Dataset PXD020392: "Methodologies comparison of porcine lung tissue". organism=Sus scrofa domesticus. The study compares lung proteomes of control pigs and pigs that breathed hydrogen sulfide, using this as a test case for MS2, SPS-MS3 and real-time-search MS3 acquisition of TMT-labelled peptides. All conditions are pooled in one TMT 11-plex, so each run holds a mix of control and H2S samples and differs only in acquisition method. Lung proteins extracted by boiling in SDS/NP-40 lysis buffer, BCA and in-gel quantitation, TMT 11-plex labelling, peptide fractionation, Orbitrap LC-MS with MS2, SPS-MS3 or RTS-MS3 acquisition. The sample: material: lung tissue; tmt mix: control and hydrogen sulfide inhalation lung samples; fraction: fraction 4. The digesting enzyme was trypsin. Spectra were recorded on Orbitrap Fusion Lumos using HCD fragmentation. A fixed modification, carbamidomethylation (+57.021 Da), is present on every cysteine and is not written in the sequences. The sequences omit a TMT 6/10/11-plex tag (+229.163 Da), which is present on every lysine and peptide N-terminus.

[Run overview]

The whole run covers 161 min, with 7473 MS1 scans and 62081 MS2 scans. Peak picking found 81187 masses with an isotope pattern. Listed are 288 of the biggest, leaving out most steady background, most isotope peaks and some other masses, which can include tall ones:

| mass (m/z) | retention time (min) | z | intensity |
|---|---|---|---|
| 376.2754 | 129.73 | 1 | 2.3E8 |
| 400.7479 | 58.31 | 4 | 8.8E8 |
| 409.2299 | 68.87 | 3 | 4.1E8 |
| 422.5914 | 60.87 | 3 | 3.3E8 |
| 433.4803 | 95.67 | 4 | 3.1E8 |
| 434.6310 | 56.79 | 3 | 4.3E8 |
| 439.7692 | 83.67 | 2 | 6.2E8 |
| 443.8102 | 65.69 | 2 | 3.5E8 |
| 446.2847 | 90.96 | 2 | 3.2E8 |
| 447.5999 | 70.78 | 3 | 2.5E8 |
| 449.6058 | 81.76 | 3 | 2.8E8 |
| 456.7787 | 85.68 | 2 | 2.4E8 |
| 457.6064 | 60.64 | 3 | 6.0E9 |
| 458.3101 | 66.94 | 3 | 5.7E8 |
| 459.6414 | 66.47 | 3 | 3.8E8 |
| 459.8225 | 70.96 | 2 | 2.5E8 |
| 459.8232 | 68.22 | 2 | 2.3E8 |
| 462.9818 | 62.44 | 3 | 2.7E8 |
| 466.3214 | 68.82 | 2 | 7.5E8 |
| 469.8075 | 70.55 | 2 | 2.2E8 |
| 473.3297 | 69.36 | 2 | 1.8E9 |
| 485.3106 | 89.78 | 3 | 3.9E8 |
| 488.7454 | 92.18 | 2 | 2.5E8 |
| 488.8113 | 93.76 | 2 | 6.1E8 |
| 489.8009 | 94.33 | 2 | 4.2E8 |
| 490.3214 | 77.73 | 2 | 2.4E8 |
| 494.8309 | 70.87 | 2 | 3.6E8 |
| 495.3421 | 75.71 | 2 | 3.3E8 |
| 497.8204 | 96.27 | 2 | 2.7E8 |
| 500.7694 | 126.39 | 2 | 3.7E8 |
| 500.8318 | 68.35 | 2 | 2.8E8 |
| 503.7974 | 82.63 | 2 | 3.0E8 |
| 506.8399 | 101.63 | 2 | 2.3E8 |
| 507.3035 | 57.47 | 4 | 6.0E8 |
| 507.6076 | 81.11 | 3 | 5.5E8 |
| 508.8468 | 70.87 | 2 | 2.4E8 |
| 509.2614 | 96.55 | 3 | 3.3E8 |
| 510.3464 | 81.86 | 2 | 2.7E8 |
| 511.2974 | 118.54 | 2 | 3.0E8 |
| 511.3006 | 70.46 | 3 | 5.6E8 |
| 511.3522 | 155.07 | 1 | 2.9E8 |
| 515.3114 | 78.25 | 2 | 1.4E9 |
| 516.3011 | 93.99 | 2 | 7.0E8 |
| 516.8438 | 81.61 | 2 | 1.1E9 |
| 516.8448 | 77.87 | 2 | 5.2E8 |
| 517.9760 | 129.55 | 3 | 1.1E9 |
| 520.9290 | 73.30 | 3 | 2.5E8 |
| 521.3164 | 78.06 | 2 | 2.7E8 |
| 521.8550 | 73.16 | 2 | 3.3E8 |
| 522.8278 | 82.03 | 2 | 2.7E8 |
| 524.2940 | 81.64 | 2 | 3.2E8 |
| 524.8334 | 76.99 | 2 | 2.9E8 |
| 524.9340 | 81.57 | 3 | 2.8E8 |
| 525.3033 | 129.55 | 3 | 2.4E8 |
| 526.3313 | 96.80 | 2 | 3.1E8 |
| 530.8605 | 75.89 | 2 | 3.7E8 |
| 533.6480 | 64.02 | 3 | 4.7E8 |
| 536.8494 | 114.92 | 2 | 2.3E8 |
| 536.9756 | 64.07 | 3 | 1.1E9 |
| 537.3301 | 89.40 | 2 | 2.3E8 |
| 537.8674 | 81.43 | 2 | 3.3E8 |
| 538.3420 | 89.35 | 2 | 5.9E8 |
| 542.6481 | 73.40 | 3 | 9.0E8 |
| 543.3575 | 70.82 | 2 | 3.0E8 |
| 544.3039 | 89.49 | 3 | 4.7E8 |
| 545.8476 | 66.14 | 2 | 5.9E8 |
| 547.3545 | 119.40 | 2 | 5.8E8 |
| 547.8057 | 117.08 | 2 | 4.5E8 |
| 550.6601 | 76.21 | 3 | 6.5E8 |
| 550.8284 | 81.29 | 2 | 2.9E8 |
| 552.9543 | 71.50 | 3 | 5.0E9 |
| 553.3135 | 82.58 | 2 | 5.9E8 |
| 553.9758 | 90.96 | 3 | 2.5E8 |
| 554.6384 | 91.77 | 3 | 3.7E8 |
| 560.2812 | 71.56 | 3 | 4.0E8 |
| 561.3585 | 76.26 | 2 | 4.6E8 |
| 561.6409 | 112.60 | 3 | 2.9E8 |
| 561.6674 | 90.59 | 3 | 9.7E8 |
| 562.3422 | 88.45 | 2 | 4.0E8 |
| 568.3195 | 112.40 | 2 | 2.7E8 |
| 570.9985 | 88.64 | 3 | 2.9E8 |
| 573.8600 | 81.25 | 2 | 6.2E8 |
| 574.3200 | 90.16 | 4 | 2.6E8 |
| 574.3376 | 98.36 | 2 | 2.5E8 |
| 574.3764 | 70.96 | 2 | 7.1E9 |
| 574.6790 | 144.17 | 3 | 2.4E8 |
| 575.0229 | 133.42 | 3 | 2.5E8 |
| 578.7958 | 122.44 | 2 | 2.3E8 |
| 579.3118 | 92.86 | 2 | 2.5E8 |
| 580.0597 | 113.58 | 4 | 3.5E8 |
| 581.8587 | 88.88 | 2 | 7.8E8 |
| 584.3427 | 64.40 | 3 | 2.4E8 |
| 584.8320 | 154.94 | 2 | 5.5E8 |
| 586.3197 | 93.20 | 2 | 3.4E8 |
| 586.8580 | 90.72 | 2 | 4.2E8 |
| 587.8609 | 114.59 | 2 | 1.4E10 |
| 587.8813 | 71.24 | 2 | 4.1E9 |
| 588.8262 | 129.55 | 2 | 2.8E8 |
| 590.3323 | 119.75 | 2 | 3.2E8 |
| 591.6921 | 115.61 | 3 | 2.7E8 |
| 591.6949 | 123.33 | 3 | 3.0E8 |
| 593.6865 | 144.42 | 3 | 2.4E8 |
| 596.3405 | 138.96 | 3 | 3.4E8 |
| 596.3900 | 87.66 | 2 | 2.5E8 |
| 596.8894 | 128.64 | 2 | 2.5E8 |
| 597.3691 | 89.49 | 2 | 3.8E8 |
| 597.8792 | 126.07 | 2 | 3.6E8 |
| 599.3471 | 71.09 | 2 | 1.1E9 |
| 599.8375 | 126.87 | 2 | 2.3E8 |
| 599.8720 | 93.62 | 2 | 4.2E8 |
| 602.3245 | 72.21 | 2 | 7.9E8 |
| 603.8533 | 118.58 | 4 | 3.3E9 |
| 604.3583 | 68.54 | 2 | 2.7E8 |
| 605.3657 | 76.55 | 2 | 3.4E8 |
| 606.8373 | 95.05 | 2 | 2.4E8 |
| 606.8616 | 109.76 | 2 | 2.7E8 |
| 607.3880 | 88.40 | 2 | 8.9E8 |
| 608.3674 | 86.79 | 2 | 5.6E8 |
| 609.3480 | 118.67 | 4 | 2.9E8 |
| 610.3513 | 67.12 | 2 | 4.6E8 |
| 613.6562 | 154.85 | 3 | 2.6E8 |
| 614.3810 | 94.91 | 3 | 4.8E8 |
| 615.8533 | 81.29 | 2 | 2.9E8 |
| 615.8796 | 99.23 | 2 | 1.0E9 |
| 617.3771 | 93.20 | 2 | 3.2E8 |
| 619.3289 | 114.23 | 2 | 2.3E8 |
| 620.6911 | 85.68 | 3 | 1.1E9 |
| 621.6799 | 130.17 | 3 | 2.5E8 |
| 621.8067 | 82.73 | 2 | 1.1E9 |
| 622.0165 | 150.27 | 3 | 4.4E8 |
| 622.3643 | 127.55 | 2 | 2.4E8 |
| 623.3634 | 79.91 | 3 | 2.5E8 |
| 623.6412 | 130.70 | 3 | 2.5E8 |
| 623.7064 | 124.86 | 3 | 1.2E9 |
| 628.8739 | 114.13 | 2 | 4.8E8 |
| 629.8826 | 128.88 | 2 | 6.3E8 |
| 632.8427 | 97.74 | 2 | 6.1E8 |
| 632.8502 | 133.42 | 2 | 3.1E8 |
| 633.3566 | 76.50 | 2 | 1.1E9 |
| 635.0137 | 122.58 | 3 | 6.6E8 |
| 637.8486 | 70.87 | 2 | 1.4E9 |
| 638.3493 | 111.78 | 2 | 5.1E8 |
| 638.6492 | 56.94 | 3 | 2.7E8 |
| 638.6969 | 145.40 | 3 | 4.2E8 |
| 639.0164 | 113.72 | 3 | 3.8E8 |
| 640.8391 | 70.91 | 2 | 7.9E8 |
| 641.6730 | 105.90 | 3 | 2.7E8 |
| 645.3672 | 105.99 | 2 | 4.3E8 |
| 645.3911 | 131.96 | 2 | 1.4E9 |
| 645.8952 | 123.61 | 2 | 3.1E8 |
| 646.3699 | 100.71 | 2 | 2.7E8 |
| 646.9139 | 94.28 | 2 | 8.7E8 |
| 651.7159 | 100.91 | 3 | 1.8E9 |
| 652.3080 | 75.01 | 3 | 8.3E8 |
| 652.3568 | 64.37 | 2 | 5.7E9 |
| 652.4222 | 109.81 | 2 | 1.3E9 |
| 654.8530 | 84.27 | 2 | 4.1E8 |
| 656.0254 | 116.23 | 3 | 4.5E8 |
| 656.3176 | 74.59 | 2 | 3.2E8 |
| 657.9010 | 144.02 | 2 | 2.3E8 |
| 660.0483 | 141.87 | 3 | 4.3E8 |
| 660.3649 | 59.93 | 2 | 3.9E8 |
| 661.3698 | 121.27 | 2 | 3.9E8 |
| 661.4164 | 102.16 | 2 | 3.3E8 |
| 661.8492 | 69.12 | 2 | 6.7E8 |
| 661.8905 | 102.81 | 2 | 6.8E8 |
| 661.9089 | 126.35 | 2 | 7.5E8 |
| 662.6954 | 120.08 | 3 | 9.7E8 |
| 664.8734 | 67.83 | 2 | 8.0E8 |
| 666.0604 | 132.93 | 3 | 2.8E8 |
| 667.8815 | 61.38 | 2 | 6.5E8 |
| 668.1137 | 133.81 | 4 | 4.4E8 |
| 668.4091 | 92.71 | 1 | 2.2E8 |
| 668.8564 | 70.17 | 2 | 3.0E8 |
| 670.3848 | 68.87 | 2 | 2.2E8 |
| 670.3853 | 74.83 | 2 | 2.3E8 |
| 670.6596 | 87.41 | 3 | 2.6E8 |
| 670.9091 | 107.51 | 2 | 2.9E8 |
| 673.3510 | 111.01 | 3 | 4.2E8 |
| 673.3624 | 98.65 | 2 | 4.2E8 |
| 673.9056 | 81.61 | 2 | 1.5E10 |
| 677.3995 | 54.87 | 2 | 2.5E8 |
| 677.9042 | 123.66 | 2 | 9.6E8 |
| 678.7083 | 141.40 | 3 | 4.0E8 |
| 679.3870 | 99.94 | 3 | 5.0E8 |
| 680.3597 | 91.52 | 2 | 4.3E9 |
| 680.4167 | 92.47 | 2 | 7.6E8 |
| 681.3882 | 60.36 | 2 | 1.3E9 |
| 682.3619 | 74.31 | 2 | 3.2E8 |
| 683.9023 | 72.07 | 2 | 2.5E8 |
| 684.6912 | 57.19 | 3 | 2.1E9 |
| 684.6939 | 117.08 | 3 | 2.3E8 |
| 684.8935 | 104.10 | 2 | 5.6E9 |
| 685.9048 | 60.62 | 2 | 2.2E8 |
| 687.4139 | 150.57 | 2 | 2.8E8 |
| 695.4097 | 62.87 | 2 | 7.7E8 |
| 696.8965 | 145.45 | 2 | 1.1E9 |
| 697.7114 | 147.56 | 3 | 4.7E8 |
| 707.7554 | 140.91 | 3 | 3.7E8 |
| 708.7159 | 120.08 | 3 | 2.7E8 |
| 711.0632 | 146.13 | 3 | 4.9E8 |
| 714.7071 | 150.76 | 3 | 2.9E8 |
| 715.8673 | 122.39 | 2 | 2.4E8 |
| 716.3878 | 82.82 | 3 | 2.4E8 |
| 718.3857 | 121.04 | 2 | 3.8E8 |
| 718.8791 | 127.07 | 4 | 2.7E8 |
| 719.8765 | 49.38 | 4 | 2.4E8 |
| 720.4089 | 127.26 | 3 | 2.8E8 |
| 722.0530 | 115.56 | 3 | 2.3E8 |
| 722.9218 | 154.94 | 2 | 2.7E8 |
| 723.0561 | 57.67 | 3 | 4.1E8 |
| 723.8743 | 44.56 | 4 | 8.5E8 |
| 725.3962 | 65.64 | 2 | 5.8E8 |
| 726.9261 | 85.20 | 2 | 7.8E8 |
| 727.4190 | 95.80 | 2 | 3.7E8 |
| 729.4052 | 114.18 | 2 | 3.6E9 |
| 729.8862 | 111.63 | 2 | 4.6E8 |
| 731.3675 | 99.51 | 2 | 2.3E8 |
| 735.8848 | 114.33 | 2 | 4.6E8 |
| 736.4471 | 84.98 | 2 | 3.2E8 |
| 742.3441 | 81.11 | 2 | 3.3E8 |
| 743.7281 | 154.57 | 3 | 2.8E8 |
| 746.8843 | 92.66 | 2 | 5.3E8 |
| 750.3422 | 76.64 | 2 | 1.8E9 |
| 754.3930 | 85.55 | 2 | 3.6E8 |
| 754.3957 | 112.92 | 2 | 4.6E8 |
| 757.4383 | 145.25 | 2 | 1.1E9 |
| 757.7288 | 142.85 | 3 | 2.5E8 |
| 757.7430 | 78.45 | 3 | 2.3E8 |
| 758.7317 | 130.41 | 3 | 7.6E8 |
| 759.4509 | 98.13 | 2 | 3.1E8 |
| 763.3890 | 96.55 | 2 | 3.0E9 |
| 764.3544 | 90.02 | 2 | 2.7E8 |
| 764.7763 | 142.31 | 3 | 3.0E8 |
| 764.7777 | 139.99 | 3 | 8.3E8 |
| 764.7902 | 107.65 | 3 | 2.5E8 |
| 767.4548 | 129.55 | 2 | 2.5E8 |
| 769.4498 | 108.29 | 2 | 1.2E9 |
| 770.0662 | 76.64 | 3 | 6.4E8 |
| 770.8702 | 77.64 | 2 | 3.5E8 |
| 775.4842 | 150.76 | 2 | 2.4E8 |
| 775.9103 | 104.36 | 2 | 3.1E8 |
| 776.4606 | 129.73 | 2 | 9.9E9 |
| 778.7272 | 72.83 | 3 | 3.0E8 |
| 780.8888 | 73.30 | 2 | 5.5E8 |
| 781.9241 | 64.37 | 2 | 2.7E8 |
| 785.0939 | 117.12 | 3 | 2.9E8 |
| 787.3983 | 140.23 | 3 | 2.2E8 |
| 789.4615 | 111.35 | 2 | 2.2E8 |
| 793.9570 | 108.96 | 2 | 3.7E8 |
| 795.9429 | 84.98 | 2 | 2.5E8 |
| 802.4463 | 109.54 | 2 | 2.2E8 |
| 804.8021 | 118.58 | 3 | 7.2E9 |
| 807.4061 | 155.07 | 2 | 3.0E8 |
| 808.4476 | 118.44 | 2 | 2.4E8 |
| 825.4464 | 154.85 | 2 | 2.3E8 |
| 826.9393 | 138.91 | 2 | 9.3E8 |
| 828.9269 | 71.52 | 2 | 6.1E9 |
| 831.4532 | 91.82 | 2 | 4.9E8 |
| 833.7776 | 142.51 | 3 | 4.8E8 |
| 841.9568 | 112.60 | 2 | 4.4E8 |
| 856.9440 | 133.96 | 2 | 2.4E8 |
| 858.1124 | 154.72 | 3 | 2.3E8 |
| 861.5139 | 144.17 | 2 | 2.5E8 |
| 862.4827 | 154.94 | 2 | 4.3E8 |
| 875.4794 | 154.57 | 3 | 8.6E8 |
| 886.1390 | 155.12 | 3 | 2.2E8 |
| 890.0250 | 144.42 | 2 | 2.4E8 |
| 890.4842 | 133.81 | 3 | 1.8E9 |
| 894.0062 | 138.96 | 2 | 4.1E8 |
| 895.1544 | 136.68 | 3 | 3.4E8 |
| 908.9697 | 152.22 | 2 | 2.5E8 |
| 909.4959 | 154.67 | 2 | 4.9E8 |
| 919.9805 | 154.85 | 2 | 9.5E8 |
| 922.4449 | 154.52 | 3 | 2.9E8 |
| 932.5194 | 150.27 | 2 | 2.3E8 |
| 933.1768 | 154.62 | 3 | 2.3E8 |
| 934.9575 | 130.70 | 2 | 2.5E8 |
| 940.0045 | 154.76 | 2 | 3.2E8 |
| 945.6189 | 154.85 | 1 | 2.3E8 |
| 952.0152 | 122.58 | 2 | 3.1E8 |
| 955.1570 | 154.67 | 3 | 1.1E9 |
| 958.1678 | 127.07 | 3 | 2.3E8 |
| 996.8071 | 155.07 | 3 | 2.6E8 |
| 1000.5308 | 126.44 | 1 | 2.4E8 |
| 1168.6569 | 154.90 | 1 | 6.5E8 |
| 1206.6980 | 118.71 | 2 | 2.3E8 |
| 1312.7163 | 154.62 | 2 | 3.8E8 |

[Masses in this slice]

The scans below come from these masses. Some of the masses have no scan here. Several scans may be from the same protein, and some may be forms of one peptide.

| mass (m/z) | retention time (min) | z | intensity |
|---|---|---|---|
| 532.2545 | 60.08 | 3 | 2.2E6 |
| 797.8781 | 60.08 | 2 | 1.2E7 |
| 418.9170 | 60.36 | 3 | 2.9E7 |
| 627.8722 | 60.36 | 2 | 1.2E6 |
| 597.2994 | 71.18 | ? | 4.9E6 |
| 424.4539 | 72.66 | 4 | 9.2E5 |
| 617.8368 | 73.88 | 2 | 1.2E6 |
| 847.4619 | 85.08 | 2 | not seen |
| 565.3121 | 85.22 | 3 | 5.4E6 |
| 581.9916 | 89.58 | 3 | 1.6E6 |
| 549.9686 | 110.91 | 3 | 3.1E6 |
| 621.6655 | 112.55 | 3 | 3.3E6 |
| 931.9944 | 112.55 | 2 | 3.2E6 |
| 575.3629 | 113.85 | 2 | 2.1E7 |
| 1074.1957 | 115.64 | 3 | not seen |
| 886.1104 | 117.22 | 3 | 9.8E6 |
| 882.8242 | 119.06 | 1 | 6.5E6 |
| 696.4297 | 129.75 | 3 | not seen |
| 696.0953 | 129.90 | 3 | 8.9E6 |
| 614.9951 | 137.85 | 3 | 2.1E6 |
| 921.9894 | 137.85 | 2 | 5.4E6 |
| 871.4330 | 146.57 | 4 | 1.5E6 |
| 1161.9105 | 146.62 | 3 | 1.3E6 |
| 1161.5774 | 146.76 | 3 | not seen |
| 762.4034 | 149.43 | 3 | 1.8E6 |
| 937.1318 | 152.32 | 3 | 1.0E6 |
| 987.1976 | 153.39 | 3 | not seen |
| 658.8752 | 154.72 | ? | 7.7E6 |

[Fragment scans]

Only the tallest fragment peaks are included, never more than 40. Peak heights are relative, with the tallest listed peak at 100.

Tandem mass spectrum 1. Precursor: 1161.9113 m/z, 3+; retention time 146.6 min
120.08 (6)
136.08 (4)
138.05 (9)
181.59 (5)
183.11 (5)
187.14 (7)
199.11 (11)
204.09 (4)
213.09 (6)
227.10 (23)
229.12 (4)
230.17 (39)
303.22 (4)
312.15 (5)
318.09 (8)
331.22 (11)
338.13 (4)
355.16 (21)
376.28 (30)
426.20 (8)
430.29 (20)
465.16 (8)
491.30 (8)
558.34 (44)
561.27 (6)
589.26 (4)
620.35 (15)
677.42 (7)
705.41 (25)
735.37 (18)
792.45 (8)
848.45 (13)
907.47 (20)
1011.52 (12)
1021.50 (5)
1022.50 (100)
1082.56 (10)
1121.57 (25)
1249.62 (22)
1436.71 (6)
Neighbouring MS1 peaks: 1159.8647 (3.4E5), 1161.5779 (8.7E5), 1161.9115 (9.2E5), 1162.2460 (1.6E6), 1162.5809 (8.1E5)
Proposed peptide: TVQFSDDVQVETIEPEPEQAYIDEDK picked at isotope +1 (99%)
Source protein: Signal transducing adapter molecule 1 isoform a (A0A480Y3T3)
Peaks accounted for:
376.28 → y1 +K
491.30 → y2 +D
620.35 → y3 +E
735.37 → y4 +D
848.45 → y5 +I
1011.52 → y6 +Y
1082.56 → y7 +A
1436.71 → y10 +PEQ
331.22 → b1 +T
430.29 → b2 +V
558.34 → b3 +Q
705.41 → b4 +F
792.45 → b5 +S
907.47 → b6 +D
1022.50 → b7 +D
1121.57 → b8 +V
1249.62 → b9 +Q
303.22 → a1
677.42 → a4
199.11 → internal EP-CO
227.10 → internal EP
229.12 → internal VE
318.09 → internal SDD
355.16 → internal PEQ
426.20 → internal PEQA
465.16 → internal FSDD
589.26 → internal PEQAY
120.08 → imm. F
136.08 → imm. Y
230.17 → intact tag

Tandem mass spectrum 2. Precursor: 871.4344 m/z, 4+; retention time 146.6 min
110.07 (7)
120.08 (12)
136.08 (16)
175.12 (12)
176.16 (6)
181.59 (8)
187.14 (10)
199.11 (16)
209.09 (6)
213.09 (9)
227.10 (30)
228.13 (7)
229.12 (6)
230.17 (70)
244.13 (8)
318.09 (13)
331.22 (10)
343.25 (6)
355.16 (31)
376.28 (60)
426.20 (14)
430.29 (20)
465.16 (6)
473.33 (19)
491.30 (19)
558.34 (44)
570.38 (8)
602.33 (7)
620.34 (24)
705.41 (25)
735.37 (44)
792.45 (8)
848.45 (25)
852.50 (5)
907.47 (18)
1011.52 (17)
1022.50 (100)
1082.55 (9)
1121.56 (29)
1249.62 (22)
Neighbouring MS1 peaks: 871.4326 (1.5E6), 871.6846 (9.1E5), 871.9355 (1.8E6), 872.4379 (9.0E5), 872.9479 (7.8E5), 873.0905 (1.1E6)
Proposed peptide: TVQFSDDVQVETIEPEPEQAYIDEDK (99%)
Source protein: Signal transducing adapter molecule 1 isoform a (A0A480Y3T3)
Peaks accounted for:
376.28 → y1 +K
491.30 → y2 +D
620.34 → y3 +E
735.37 → y4 +D
848.45 → y5 +I
1011.52 → y6 +Y
1082.55 → y7 +A
331.22 → b1 +T
430.29 → b2 +V
558.34 → b3 +Q
705.41 → b4 +F
792.45 → b5 +S
907.47 → b6 +D
1022.50 → b7 +D
1121.56 → b8 +V
1249.62 → b9 +Q
602.33 → y3-H2O
199.11 → internal EP-CO
209.09 → internal EP-H2O
227.10 → internal EP
228.13 → internal VQ
229.12 → internal VE
318.09 → internal SDD
355.16 → internal PEQ
426.20 → internal PEQA
465.16 → internal FSDD
120.08 → imm. F
136.08 → imm. Y
230.17 → intact tag

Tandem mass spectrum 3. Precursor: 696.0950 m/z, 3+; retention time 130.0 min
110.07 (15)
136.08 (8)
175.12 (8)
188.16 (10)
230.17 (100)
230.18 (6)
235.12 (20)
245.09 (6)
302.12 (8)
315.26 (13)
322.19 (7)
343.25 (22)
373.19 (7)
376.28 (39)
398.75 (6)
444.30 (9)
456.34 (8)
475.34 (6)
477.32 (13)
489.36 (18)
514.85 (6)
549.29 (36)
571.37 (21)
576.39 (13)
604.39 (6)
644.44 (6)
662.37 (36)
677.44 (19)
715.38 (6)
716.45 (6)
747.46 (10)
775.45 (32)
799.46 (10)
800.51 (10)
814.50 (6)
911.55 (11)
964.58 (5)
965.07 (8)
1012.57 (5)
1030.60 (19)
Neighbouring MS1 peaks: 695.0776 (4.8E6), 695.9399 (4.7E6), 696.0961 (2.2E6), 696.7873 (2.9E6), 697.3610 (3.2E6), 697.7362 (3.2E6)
Proposed peptide: LLDQKPSLEDLK (99%)
Source protein: Putative E3 ubiquitin-protein ligase HERC6 isoform 1 (A0A480KUE7)
Peaks accounted for:
376.28 → y1 +K
489.36 → y2 +L
604.39 → y3 +D
1030.60 → y7
343.25 → b1 +L
456.34 → b2 +L
571.37 → b3 +D
799.46 → b10++
315.26 → a1
230.17 → intact tag

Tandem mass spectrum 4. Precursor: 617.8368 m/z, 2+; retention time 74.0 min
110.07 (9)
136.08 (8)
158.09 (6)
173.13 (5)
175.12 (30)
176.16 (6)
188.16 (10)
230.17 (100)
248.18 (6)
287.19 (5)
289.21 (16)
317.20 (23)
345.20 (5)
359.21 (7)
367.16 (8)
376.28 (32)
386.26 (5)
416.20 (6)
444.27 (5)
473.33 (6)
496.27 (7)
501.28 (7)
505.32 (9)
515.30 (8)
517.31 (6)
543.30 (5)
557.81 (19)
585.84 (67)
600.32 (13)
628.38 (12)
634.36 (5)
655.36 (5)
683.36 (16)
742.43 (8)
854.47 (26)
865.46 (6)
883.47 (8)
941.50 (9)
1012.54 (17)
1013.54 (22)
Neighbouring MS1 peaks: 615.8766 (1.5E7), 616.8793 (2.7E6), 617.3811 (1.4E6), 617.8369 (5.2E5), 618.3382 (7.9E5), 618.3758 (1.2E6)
Proposed peptide: SPEGM[+15.9949]ISLR (99%)
Source protein: Nucleolar protein 6 (NOL6, F1SE91)
Peaks accounted for:
175.12 → y1 +R
317.20 → b1 +S
543.30 → b3 +PE
600.32 → b4 +G
158.09 → y1-NH3
628.38 → y6-CH4SO
854.47 → y8-CH4SO
683.36 → b5-CH4SO
883.47 → b7-CH4SO
289.21 → a1
386.26 → a2
515.30 → a3
585.84 → precursor-CH4SO++
230.17 → intact tag

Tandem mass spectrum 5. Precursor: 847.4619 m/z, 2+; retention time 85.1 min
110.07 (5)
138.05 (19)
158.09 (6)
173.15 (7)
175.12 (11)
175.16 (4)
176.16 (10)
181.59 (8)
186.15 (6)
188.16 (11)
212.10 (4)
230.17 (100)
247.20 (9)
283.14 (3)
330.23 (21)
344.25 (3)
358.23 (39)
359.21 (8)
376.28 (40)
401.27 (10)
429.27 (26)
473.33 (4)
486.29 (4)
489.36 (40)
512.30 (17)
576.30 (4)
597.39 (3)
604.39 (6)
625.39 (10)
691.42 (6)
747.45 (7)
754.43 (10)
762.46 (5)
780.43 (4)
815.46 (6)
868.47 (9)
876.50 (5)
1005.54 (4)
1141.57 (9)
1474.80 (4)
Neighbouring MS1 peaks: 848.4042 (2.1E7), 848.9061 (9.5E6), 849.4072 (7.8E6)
Proposed peptide: QAM[+15.9949]LENASDIK (99%)
Source protein: ATP-binding cassette sub-family F member 1 (ABCF1, Q767L0)
Peaks accounted for:
376.28 → y1 +K
489.36 → y2 +I
604.39 → y3 +D
691.42 → y4 +S
762.46 → y5 +A
876.50 → y6 +N
1005.54 → y7 +E
358.23 → b1 +Q
429.27 → b2 +A
576.30 → b3 +M[+15.9949]
512.30 → b3-CH4SO
625.39 → b4-CH4SO
754.43 → b5-CH4SO
868.47 → b6-CH4SO
1141.57 → b9-CH4SO
330.23 → a1
401.27 → a2
815.46 → precursor-CH4SO++
230.17 → intact tag

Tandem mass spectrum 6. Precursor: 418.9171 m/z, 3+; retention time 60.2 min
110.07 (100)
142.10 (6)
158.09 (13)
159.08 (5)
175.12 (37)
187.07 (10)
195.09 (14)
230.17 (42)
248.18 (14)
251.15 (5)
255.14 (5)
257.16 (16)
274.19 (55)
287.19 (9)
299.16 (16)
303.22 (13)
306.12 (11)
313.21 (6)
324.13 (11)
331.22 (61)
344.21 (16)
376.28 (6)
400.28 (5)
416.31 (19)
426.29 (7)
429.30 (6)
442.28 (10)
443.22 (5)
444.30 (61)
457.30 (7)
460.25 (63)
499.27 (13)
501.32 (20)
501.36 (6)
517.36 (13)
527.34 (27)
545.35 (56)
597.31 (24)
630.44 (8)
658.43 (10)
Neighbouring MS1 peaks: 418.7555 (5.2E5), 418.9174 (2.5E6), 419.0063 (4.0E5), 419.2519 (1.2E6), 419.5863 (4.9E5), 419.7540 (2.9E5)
Proposed peptide: TITLHGEVR (99%)
Source protein: Tenascin (A0A8D1IU62)
Peaks accounted for:
175.12 → y1 +R
274.19 → y2 +V
460.25 → y4 +GE
597.31 → y5 +H
299.16 → y5++
331.22 → b1 +T
444.30 → b2 +I
545.35 → b3 +T
658.43 → b4 +L
158.09 → y1-NH3
257.16 → y2-NH3
443.22 → y4-NH3
426.29 → b2-H2O
527.34 → b3-H2O
303.22 → a1
416.31 → a2
517.36 → a3
630.44 → a4
159.08 → internal GE-CO
187.07 → internal GE
195.09 → internal HG
251.15 → internal LH
306.12 → internal HGE-H2O
324.13 → internal HGE
110.07 → imm. H
230.17 → intact tag

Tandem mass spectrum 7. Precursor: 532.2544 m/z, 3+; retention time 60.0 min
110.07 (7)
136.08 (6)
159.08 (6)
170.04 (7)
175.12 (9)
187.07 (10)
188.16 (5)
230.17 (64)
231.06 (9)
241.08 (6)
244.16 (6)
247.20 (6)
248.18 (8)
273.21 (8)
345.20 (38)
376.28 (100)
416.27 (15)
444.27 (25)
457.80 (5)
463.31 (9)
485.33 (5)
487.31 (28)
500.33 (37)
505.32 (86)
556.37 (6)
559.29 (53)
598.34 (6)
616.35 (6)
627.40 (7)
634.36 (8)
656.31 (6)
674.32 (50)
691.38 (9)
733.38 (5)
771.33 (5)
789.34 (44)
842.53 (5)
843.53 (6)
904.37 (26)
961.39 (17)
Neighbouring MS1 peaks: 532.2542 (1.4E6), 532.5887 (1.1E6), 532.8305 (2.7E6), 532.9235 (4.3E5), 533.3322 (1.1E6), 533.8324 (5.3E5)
Proposed peptide: DVDDDDGEEK (99%)
Source protein: ATP-binding cassette sub-family F member 1 (ABCF1, Q767L0)
Peaks accounted for:
376.28 → y1 +K
505.32 → y2 +E
634.36 → y3 +E
691.38 → y4 +G
345.20 → b1 +D
444.27 → b2 +V
559.29 → b3 +D
674.32 → b4 +D
789.34 → b5 +D
904.37 → b6 +D
961.39 → b7 +G
487.31 → y2-H2O
244.16 → y2-H2O++
616.35 → y3-H2O
656.31 → b4-H2O
771.33 → b5-H2O
416.27 → a2
159.08 → internal GE-CO
187.07 → internal GE
231.06 → internal DD
230.17 → intact tag

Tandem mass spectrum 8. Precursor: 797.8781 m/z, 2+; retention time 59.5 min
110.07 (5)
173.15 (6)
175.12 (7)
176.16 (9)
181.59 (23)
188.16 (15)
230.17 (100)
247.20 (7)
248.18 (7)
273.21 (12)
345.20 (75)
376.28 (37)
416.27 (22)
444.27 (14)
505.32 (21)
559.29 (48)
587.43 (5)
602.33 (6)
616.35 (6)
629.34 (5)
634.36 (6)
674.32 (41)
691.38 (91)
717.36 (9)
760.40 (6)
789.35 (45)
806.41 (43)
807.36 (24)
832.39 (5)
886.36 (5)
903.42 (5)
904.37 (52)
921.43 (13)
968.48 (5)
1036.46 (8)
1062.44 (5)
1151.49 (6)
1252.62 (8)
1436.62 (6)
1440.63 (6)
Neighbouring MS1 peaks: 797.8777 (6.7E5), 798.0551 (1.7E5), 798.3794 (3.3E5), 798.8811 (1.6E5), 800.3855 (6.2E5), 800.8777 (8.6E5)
The same neutral mass as scan 7, in a different charge state and at about the same time. Recurring here: that scan's b3, b4, b5, b6, y1, y2, y3 and y4.
Proposed peptide: DVDDDDGEEK (99%)
Source protein: ATP-binding cassette sub-family F member 1 (ABCF1, Q767L0)
Peaks accounted for:
376.28 → y1 +K
505.32 → y2 +E
634.36 → y3 +E
691.38 → y4 +G
806.41 → y5 +D
921.43 → y6 +D
1036.46 → y7 +D
1151.49 → y8 +D
345.20 → b1 +D
444.27 → b2 +V
559.29 → b3 +D
674.32 → b4 +D
789.35 → b5 +D
904.37 → b6 +D
616.35 → y3-H2O
903.42 → y6-H2O
886.36 → b6-H2O
416.27 → a2
230.17 → intact tag

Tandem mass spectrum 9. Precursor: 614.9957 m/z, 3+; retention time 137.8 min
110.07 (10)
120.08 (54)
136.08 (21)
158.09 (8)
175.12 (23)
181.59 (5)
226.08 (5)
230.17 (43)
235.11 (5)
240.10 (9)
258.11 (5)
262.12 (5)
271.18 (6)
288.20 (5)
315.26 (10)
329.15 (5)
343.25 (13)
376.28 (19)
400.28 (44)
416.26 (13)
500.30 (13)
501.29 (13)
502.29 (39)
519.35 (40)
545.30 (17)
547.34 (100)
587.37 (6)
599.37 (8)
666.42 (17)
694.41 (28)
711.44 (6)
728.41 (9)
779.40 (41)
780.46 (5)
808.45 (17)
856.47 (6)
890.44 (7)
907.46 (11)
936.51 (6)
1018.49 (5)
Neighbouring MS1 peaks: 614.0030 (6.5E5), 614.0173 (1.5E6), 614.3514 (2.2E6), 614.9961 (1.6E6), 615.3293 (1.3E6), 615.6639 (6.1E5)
Proposed peptide: IGFFNQQYAEQLR (99%)
Source protein: ATP-binding cassette sub-family F member 1 (ABCF1, Q767L0)
Peaks accounted for:
175.12 → y1 +R
288.20 → y2 +L
416.26 → y3 +Q
545.30 → y4 +E
779.40 → y6 +YA
907.46 → y7 +Q
343.25 → b1 +I
400.28 → b2 +G
547.34 → b3 +F
694.41 → b4 +F
808.45 → b5 +N
936.51 → b6 +Q
158.09 → y1-NH3
271.18 → y2-NH3
890.44 → y7-NH3
1018.49 → y8-NH3
315.26 → a1
519.35 → a3
666.42 → a4
780.46 → a5
235.11 → internal YA
240.10 → internal EQ-H2O
258.11 → internal EQ
262.12 → internal FN
329.15 → internal AEQ
120.08 → imm. F
136.08 → imm. Y
230.17 → intact tag

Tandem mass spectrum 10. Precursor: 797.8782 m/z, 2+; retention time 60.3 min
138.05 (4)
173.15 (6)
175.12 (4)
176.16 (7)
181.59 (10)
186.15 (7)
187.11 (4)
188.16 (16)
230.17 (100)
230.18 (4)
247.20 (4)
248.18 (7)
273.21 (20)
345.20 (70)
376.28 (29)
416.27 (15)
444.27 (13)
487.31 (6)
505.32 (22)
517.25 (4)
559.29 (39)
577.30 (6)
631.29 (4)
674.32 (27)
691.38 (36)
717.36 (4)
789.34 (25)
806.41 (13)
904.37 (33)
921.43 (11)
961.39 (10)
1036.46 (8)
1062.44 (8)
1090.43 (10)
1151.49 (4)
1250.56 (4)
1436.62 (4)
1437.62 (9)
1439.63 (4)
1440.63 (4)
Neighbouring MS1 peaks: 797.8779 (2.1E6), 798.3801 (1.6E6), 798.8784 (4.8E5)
Same precursor as scan 8. The peaks in common include that scan's b6, y1, y2, y4, y5, y6, y7 and y8.
Proposed peptide: DVDDDDGEEK (99%)
Source protein: ATP-binding cassette sub-family F member 1 (ABCF1, Q767L0)
Peaks accounted for:
376.28 → y1 +K
505.32 → y2 +E
691.38 → y4 +GE
806.41 → y5 +D
921.43 → y6 +D
1036.46 → y7 +D
1151.49 → y8 +D
1250.56 → y9 +V
345.20 → b1 +D
444.27 → b2 +V
559.29 → b3 +D
674.32 → b4 +D
789.34 → b5 +D
904.37 → b6 +D
961.39 → b7 +G
1090.43 → b8 +E
487.31 → y2-H2O
416.27 → a2
1062.44 → a8
230.17 → intact tag

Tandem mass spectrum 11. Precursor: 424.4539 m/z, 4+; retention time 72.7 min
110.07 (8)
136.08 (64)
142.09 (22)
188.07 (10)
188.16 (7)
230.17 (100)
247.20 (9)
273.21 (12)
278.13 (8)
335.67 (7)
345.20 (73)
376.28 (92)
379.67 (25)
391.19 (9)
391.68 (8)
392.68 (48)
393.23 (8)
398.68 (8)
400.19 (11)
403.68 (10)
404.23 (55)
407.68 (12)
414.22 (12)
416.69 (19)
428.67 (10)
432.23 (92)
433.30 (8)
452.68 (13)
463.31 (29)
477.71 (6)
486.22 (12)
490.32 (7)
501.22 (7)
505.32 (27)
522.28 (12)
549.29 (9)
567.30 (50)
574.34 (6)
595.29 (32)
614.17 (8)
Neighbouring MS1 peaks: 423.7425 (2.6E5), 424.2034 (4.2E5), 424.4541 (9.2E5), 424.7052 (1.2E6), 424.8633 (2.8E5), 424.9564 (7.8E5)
Proposed peptide: no peptide assigned

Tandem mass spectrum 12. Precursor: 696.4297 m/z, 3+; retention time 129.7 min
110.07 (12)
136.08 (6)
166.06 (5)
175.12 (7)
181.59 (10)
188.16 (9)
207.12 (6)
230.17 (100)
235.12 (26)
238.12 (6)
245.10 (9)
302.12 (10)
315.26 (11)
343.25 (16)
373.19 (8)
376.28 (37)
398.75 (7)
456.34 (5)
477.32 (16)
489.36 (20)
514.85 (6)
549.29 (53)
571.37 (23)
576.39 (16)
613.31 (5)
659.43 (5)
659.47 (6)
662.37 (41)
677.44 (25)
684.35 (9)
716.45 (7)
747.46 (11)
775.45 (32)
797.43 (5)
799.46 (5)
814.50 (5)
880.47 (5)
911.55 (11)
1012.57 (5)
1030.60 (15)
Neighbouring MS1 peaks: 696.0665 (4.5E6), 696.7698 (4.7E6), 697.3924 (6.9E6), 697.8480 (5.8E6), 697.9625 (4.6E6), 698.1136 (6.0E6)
Proposed peptide: LLDQKPSLEDLK picked at isotope +1 (99%)
Source protein: Putative E3 ubiquitin-protein ligase HERC6 isoform 1 (A0A480KUE7)
Peaks accounted for:
376.28 → y1 +K
489.36 → y2 +L
1030.60 → y7
343.25 → b1 +L
456.34 → b2 +L
571.37 → b3 +D
799.46 → b10++
315.26 → a1
230.17 → intact tag

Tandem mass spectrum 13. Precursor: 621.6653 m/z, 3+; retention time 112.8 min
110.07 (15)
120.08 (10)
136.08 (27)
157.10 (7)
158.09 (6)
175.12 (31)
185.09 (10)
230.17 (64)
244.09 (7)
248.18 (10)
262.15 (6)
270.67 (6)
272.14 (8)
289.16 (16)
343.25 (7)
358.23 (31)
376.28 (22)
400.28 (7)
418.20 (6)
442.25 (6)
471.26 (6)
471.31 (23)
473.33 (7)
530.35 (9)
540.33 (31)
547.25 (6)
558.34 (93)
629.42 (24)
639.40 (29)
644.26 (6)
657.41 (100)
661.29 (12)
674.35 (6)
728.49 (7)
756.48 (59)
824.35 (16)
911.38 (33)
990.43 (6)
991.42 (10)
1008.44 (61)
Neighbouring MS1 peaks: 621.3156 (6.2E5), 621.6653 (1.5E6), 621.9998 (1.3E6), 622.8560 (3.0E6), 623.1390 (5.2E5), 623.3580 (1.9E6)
Proposed peptide: QLSVVVPSYNEENR (99%)
Source protein: Dolichyl-phosphate beta-glucosyltransferase (ALG5, A0A8D1TBY1)
Peaks accounted for:
175.12 → y1 +R
289.16 → y2 +N
418.20 → y3 +E
547.25 → y4 +E
661.29 → y5 +N
824.35 → y6 +Y
911.38 → y7 +S
1008.44 → y8 +P
358.23 → b1 +Q
471.31 → b2 +L
558.34 → b3 +S
657.41 → b4 +V
756.48 → b5 +V
158.09 → y1-NH3
272.14 → y2-NH3
644.26 → y5-NH3
990.43 → y8-H2O
991.42 → y8-NH3
540.33 → b3-H2O
639.40 → b4-H2O
530.35 → a3
629.42 → a4
728.49 → a5
157.10 → internal PS-CO
185.09 → internal PS
244.09 → internal NE
136.08 → imm. Y
230.17 → intact tag

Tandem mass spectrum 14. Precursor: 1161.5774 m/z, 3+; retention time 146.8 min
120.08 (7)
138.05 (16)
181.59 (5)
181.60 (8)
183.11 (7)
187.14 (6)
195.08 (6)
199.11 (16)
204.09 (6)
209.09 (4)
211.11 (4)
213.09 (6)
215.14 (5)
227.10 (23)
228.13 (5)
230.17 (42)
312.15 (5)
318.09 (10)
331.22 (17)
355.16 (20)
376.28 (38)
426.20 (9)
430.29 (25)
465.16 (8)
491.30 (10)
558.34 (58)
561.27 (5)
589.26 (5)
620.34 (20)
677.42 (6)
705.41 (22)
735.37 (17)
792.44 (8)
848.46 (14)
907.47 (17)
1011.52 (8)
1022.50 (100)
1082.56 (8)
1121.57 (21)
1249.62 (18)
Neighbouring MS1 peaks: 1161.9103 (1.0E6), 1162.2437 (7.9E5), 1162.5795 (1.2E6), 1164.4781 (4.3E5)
Same neutral mass as scan 2, at another charge and at about the same time. Shared peaks include scan 2's b9, y1, y2, y3, y4, y5, y6 and y7.
Proposed peptide: TVQFSDDVQVETIEPEPEQAYIDEDK (99%)
Source protein: Signal transducing adapter molecule 1 isoform a (A0A480Y3T3)
Peaks accounted for:
376.28 → y1 +K
491.30 → y2 +D
620.34 → y3 +E
735.37 → y4 +D
848.46 → y5 +I
1011.52 → y6 +Y
1082.56 → y7 +A
331.22 → b1 +T
430.29 → b2 +V
558.34 → b3 +Q
705.41 → b4 +F
792.44 → b5 +S
907.47 → b6 +D
1022.50 → b7 +D
1121.57 → b8 +V
1249.62 → b9 +Q
677.42 → a4
187.14 → internal TI-CO
199.11 → internal EP-CO
209.09 → internal EP-H2O
215.14 → internal TI
227.10 → internal EP
228.13 → internal VQ
318.09 → internal SDD
355.16 → internal PEQ
426.20 → internal PEQA
465.16 → internal FSDD
589.26 → internal PEQAY
120.08 → imm. F
230.17 → intact tag

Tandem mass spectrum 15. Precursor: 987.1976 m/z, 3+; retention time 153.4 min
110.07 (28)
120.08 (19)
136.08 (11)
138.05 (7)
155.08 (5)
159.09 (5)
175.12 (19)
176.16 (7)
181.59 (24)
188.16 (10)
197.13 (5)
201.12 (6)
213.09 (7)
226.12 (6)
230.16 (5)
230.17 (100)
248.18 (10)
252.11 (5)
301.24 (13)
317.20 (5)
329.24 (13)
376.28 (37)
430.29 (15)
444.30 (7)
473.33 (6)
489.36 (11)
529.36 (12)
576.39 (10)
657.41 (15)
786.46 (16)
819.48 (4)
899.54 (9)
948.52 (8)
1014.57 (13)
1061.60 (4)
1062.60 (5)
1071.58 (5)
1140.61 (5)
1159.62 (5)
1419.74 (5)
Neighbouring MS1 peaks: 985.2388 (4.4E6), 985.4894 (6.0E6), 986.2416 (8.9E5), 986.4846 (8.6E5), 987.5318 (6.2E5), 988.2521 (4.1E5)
Proposed peptide: VTVQELDGSFNHTLQIEENSLK (99%)
Source protein: Autotaxin (ENPP2, A0A8D0KCC2)
Peaks accounted for:
376.28 → y1 +K
489.36 → y2 +L
576.39 → y3 +S
819.48 → y5 +EN
948.52 → y6 +E
1061.60 → y7 +I
329.24 → b1 +V
430.29 → b2 +T
529.36 → b3 +V
657.41 → b4 +Q
786.46 → b5 +E
899.54 → b6 +L
1014.57 → b7 +D
1071.58 → b8 +G
1419.74 → b11 +SFN
1140.61 → b9-H2O
301.24 → a1
201.12 → internal TV
252.11 → internal NH
110.07 → imm. H
120.08 → imm. F
230.17 → intact tag
1062.60 → y7 M+1

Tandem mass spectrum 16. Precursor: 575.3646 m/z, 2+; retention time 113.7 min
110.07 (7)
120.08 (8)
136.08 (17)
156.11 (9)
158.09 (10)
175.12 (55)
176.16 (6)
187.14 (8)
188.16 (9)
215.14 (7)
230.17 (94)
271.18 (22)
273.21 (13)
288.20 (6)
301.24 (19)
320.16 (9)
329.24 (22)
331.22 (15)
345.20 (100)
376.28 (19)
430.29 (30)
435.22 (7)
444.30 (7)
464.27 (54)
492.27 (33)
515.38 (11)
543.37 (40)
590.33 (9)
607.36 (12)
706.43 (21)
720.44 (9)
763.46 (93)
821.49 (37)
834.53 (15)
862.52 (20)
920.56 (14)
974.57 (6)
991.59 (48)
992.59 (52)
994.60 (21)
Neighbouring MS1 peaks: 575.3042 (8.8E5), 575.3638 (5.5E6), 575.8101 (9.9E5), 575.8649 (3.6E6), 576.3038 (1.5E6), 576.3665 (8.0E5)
Proposed peptide: VTIYGVIR (99%)
Source protein: Tenascin (A0A8D1IU62)
Peaks accounted for:
175.12 → y1 +R
288.20 → y2 +I
444.30 → y4 +GV
607.36 → y5 +Y
720.44 → y6 +I
821.49 → y7 +T
329.24 → b1 +V
430.29 → b2 +T
543.37 → b3 +I
706.43 → b4 +Y
763.46 → b5 +G
862.52 → b6 +V
158.09 → y1-NH3
271.18 → y2-NH3
590.33 → y5-NH3
301.24 → a1
515.38 → a3
834.53 → a6
187.14 → internal TI-CO
215.14 → internal TI
320.16 → internal YGV
435.22 → internal TIYG
136.08 → imm. Y
230.17 → intact tag

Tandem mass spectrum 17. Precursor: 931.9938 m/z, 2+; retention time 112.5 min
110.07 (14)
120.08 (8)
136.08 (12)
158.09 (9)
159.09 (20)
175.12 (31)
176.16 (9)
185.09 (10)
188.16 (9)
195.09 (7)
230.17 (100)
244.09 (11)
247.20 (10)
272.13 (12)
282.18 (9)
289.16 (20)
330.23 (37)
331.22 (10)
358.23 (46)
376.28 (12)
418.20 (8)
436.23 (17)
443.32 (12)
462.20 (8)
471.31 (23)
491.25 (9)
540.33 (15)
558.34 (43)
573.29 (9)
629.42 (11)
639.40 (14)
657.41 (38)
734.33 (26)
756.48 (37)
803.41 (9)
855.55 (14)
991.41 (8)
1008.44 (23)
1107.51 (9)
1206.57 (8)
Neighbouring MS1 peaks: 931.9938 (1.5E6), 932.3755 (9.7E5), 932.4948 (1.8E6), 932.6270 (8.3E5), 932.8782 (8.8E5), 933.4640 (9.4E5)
Same neutral mass as scan 13, at another charge and at about the same time. Recurring here: scan 13's b2, b3, b4, b5, y1, y2, y3 and y8.
Proposed peptide: QLSVVVPSYNEENR (99%)
Source protein: Dolichyl-phosphate beta-glucosyltransferase (ALG5, A0A8D1TBY1)
Peaks accounted for:
175.12 → y1 +R
289.16 → y2 +N
418.20 → y3 +E
1008.44 → y8
1107.51 → y9 +V
1206.57 → y10 +V
358.23 → b1 +Q
471.31 → b2 +L
558.34 → b3 +S
657.41 → b4 +V
756.48 → b5 +V
855.55 → b6 +V
158.09 → y1-NH3
272.13 → y2-NH3
991.41 → y8-NH3
540.33 → b3-H2O
639.40 → b4-H2O
330.23 → a1
443.32 → a2
629.42 → a4
185.09 → internal PS
244.09 → internal NE
462.20 → internal PSYN
136.08 → imm. Y
230.17 → intact tag

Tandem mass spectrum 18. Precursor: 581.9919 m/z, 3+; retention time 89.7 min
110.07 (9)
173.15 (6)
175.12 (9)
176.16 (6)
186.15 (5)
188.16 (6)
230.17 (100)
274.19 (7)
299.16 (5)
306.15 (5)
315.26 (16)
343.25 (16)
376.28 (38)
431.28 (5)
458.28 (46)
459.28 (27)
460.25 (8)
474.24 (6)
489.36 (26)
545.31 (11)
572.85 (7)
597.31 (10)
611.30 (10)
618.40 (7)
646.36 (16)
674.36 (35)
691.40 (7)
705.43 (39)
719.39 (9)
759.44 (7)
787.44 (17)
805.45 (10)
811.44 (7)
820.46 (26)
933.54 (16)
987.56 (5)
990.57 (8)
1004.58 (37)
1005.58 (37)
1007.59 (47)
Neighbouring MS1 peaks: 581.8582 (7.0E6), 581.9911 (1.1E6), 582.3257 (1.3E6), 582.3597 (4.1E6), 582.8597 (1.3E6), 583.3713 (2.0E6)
Against scan 6, this peptide measures about 489.22 Da heavier. The peaks in common include scan 6's y1, y2, y4, y5 and y5++.
Proposed peptide: AGTPYTITLHGEVR (90%)
Source protein: Tenascin (A0A8D1IU62)
Peaks accounted for:
175.12 → y1 +R
274.19 → y2 +V
460.25 → y4 +GE
597.31 → y5 +H
299.16 → y5++
811.44 → y7 +TL
459.28 → b3 +AGT
719.39 → b5 +PY
431.28 → a3
691.40 → a5
110.07 → imm. H
230.17 → intact tag

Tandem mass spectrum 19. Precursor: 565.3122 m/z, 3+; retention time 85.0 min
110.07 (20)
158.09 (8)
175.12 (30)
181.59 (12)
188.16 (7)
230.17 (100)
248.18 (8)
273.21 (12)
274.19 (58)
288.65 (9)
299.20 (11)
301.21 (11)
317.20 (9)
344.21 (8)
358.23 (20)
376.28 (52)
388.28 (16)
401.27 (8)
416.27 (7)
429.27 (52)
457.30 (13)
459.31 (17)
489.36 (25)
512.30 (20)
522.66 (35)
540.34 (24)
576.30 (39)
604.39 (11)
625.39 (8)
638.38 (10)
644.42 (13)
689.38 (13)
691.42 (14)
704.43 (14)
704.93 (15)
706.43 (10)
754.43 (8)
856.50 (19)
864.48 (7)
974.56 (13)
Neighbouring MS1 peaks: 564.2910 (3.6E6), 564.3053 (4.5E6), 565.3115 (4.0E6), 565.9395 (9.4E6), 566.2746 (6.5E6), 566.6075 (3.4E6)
The same neutral mass as scan 5, at another charge and at about the same time. The peaks in common include scan 5's b1, b2, b3, y1, y2, y3 and y4.
Proposed peptide: QAM[+15.9949]LENASDIK (99%)
Source protein: ATP-binding cassette sub-family F member 1 (ABCF1, Q767L0)
Peaks accounted for:
376.28 → y1 +K
489.36 → y2 +I
604.39 → y3 +D
691.42 → y4 +S
358.23 → b1 +Q
429.27 → b2 +A
576.30 → b3 +M[+15.9949]
689.38 → b4 +L
512.30 → b3-CH4SO
625.39 → b4-CH4SO
754.43 → b5-CH4SO
401.27 → a2
230.17 → intact tag

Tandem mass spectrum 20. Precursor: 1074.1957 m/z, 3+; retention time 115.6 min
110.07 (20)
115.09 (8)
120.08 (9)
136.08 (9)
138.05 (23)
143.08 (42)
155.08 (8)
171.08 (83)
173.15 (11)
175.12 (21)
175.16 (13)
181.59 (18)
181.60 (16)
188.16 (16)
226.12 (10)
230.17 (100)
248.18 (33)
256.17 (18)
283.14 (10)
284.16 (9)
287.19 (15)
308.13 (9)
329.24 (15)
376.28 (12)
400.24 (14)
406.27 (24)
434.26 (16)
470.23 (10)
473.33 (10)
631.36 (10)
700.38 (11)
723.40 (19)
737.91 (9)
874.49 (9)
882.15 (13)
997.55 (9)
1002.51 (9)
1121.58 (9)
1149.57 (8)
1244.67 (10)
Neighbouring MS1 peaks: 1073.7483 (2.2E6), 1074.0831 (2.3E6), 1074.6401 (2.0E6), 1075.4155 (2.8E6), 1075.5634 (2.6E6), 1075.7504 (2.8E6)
Proposed peptide: no peptide assigned

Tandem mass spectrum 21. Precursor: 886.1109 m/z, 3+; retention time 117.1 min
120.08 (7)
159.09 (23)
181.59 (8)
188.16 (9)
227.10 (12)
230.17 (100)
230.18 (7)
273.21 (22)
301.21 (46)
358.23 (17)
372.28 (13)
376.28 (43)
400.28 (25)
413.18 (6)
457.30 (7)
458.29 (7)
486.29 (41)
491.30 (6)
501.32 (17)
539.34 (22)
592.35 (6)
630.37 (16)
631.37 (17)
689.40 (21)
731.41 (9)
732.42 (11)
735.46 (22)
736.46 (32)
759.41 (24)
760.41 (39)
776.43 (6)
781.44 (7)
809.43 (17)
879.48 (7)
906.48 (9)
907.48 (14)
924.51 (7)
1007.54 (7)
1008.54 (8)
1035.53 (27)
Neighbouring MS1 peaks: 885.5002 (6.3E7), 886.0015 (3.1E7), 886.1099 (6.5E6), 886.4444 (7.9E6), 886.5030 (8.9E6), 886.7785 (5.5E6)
Proposed peptide: QQPPEPEWIGDGESTSPTDK (99%)
Source protein: ATP-binding cassette sub-family F member 1 (ABCF1, Q767L0)
Peaks accounted for:
376.28 → y1 +K
491.30 → y2 +D
592.35 → y3 +T
689.40 → y4 +P
776.43 → y5 +S
358.23 → b1 +Q
486.29 → b2 +Q
809.43 → b5 +PPE
906.48 → b6 +P
1035.53 → b7 +E
759.41 → y5-NH3
458.29 → a2
781.44 → a5
1007.54 → a7
413.18 → internal PEW
159.09 → imm. W
230.17 → intact tag
1008.54 → a7 M+1

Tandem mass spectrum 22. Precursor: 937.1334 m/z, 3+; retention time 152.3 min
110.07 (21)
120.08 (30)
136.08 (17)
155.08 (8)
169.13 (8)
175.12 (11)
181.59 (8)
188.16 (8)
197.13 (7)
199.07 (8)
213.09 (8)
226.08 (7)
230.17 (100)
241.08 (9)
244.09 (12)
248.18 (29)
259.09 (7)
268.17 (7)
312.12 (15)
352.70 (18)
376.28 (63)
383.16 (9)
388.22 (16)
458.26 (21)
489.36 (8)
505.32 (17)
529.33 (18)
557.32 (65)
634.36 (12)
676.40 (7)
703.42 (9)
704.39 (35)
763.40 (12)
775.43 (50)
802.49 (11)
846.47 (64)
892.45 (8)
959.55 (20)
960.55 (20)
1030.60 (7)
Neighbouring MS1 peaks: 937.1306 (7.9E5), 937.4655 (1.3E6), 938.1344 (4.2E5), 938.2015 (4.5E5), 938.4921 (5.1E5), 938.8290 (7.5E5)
Proposed peptide: GGNVFAALIQDQSEEEEEEEK (99%)
Source protein: ATP-binding cassette sub-family F member 1 (ABCF1, Q767L0)
Peaks accounted for:
376.28 → y1 +K
505.32 → y2 +E
634.36 → y3 +E
763.40 → y4 +E
892.45 → y5 +E
458.26 → b3 +GGN
557.32 → b4 +V
704.39 → b5 +F
775.43 → b6 +A
846.47 → b7 +A
959.55 → b8 +L
529.33 → a4
676.40 → a5
241.08 → internal EE-H2O
244.09 → internal QD
259.09 → internal EE
120.08 → imm. F
230.17 → intact tag
960.55 → b8 M+1

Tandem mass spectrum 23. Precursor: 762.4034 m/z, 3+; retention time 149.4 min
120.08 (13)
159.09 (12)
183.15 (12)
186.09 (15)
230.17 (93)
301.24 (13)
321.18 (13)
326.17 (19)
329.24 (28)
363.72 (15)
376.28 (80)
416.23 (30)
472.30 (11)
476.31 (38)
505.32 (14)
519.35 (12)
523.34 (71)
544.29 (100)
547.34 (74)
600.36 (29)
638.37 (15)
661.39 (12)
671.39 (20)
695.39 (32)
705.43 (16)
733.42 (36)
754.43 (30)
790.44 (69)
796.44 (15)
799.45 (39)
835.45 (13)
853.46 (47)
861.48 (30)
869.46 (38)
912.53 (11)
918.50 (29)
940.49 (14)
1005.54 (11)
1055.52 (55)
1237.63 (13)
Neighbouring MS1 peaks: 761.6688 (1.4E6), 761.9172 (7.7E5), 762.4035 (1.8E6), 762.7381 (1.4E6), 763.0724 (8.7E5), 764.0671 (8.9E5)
Proposed peptide: VFAWGAGSEGQLGTGDFK (99%)
Source protein: Putative E3 ubiquitin-protein ligase HERC6 isoform 1 (A0A480KUE7)
Peaks accounted for:
376.28 → y1 +K
523.34 → y2 +F
638.37 → y3 +D
695.39 → y4 +G
796.44 → y5 +T
853.46 → y6 +G
329.24 → b1 +V
476.31 → b2 +F
547.34 → b3 +A
733.42 → b4 +W
790.44 → b5 +G
861.48 → b6 +A
918.50 → b7 +G
1005.54 → b8 +S
835.45 → y6-H2O
301.24 → a1
519.35 → a3
705.43 → a4
186.09 → internal GQ
120.08 → imm. F
159.09 → imm. W
230.17 → intact tag

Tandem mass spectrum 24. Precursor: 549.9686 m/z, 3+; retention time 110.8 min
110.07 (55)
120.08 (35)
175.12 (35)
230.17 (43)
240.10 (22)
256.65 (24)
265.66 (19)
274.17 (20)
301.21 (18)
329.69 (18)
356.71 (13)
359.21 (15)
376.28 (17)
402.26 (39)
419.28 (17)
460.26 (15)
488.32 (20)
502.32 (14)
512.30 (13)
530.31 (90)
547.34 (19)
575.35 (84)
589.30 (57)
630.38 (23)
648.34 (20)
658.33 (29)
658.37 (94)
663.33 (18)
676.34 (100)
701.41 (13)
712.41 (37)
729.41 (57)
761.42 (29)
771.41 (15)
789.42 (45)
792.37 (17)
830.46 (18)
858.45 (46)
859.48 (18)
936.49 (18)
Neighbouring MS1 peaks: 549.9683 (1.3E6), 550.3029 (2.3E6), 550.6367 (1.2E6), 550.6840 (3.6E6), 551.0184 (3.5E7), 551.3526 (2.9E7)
Proposed peptide: ETESLFHSSLLR (99%)
Source protein: Nucleolar protein 6 (NOL6, F1SE91)
Peaks accounted for:
175.12 → y1 +R
488.32 → y4 +SLL
575.35 → y5 +S
712.41 → y6 +H
356.71 → y6++
859.48 → y7 +F
359.21 → b1 +E
460.26 → b2 +T
589.30 → b3 +E
676.34 → b4 +S
789.42 → b5 +L
936.49 → b6 +F
658.33 → b4-H2O
771.41 → b5-H2O
648.34 → a4
761.42 → a5
110.07 → imm. H
120.08 → imm. F
230.17 → intact tag

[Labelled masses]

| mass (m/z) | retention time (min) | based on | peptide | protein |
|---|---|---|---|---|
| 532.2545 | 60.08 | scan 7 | DVDDDDGEEK | ABCF1 |
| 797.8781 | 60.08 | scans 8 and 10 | DVDDDDGEEK | ABCF1 |
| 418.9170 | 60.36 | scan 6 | TITLHGEVR | Tenascin (A0A8D1IU62) |
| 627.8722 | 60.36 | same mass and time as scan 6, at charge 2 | TITLHGEVR | Tenascin (A0A8D1IU62) |
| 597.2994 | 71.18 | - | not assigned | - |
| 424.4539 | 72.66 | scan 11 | not assigned | - |
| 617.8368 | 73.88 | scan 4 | SPEGM[+15.9949]ISLR | NOL6 |
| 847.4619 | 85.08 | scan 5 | QAM[+15.9949]LENASDIK | ABCF1 |
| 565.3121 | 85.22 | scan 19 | QAM[+15.9949]LENASDIK | ABCF1 |
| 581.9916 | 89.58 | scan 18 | AGTPYTITLHGEVR | Tenascin (A0A8D1IU62) |
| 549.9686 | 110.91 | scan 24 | ETESLFHSSLLR | NOL6 |
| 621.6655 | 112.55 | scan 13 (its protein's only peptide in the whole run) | QLSVVVPSYNEENR | ALG5 (rests on one peptide) |
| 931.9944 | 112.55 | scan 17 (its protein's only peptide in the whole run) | QLSVVVPSYNEENR | ALG5 (rests on one peptide) |
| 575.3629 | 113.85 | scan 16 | VTIYGVIR | Tenascin (A0A8D1IU62) |
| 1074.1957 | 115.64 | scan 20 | not assigned | - |
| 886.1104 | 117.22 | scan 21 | QQPPEPEWIGDGESTSPTDK | ABCF1 |
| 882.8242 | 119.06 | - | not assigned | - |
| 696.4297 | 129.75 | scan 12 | LLDQKPSLEDLK picked at isotope +1 | Putative E3 ubiquitin-protein ligase HERC6 isoform 1 (A0A480KUE7) |
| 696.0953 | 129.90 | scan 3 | LLDQKPSLEDLK | Putative E3 ubiquitin-protein ligase HERC6 isoform 1 (A0A480KUE7) |
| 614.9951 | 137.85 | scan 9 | IGFFNQQYAEQLR | ABCF1 |
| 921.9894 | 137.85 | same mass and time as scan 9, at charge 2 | IGFFNQQYAEQLR | ABCF1 |
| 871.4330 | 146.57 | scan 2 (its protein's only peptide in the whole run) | TVQFSDDVQVETIEPEPEQAYIDEDK | Signal transducing adapter molecule 1 isoform a (A0A480Y3T3) (rests on one peptide) |
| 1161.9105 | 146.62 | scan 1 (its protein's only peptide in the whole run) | TVQFSDDVQVETIEPEPEQAYIDEDK picked at isotope +1 | Signal transducing adapter molecule 1 isoform a (A0A480Y3T3) (rests on one peptide) |
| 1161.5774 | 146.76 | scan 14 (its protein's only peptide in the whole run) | TVQFSDDVQVETIEPEPEQAYIDEDK | Signal transducing adapter molecule 1 isoform a (A0A480Y3T3) (rests on one peptide) |
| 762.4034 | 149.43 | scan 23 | VFAWGAGSEGQLGTGDFK | Putative E3 ubiquitin-protein ligase HERC6 isoform 1 (A0A480KUE7) |
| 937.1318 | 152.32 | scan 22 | GGNVFAALIQDQSEEEEEEEK | ABCF1 |
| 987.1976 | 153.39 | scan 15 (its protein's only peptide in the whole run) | VTVQELDGSFNHTLQIEENSLK | ENPP2 (rests on one peptide) |
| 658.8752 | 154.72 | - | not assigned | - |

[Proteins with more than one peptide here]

- Scans 3, 12 and 23: 2 peptides of Putative E3 ubiquitin-protein ligase HERC6 isoform 1 (A0A480KUE7). These scans cover residues 96-113 and 787-798 of its 1021 residues.
- Scans 4 and 24: 2 peptides of Nucleolar protein 6 (NOL6, F1SE91). These scans cover residues 73-84 and 810-818 of its 1145 residues.
- Scans 5, 7, 8, 9, 10, 19, 21 and 22: 5 peptides of ATP-binding cassette sub-family F member 1 (ABCF1, Q767L0). These scans cover residues 7-26, 87-96, 129-149, 257-267 and 652-664 of its 807 residues.
- Scans 6, 16 and 18: 3 peptides of Tenascin (A0A8D1IU62). These scans cover residues 1445-1458 and 1542-1549 of its 2420 residues.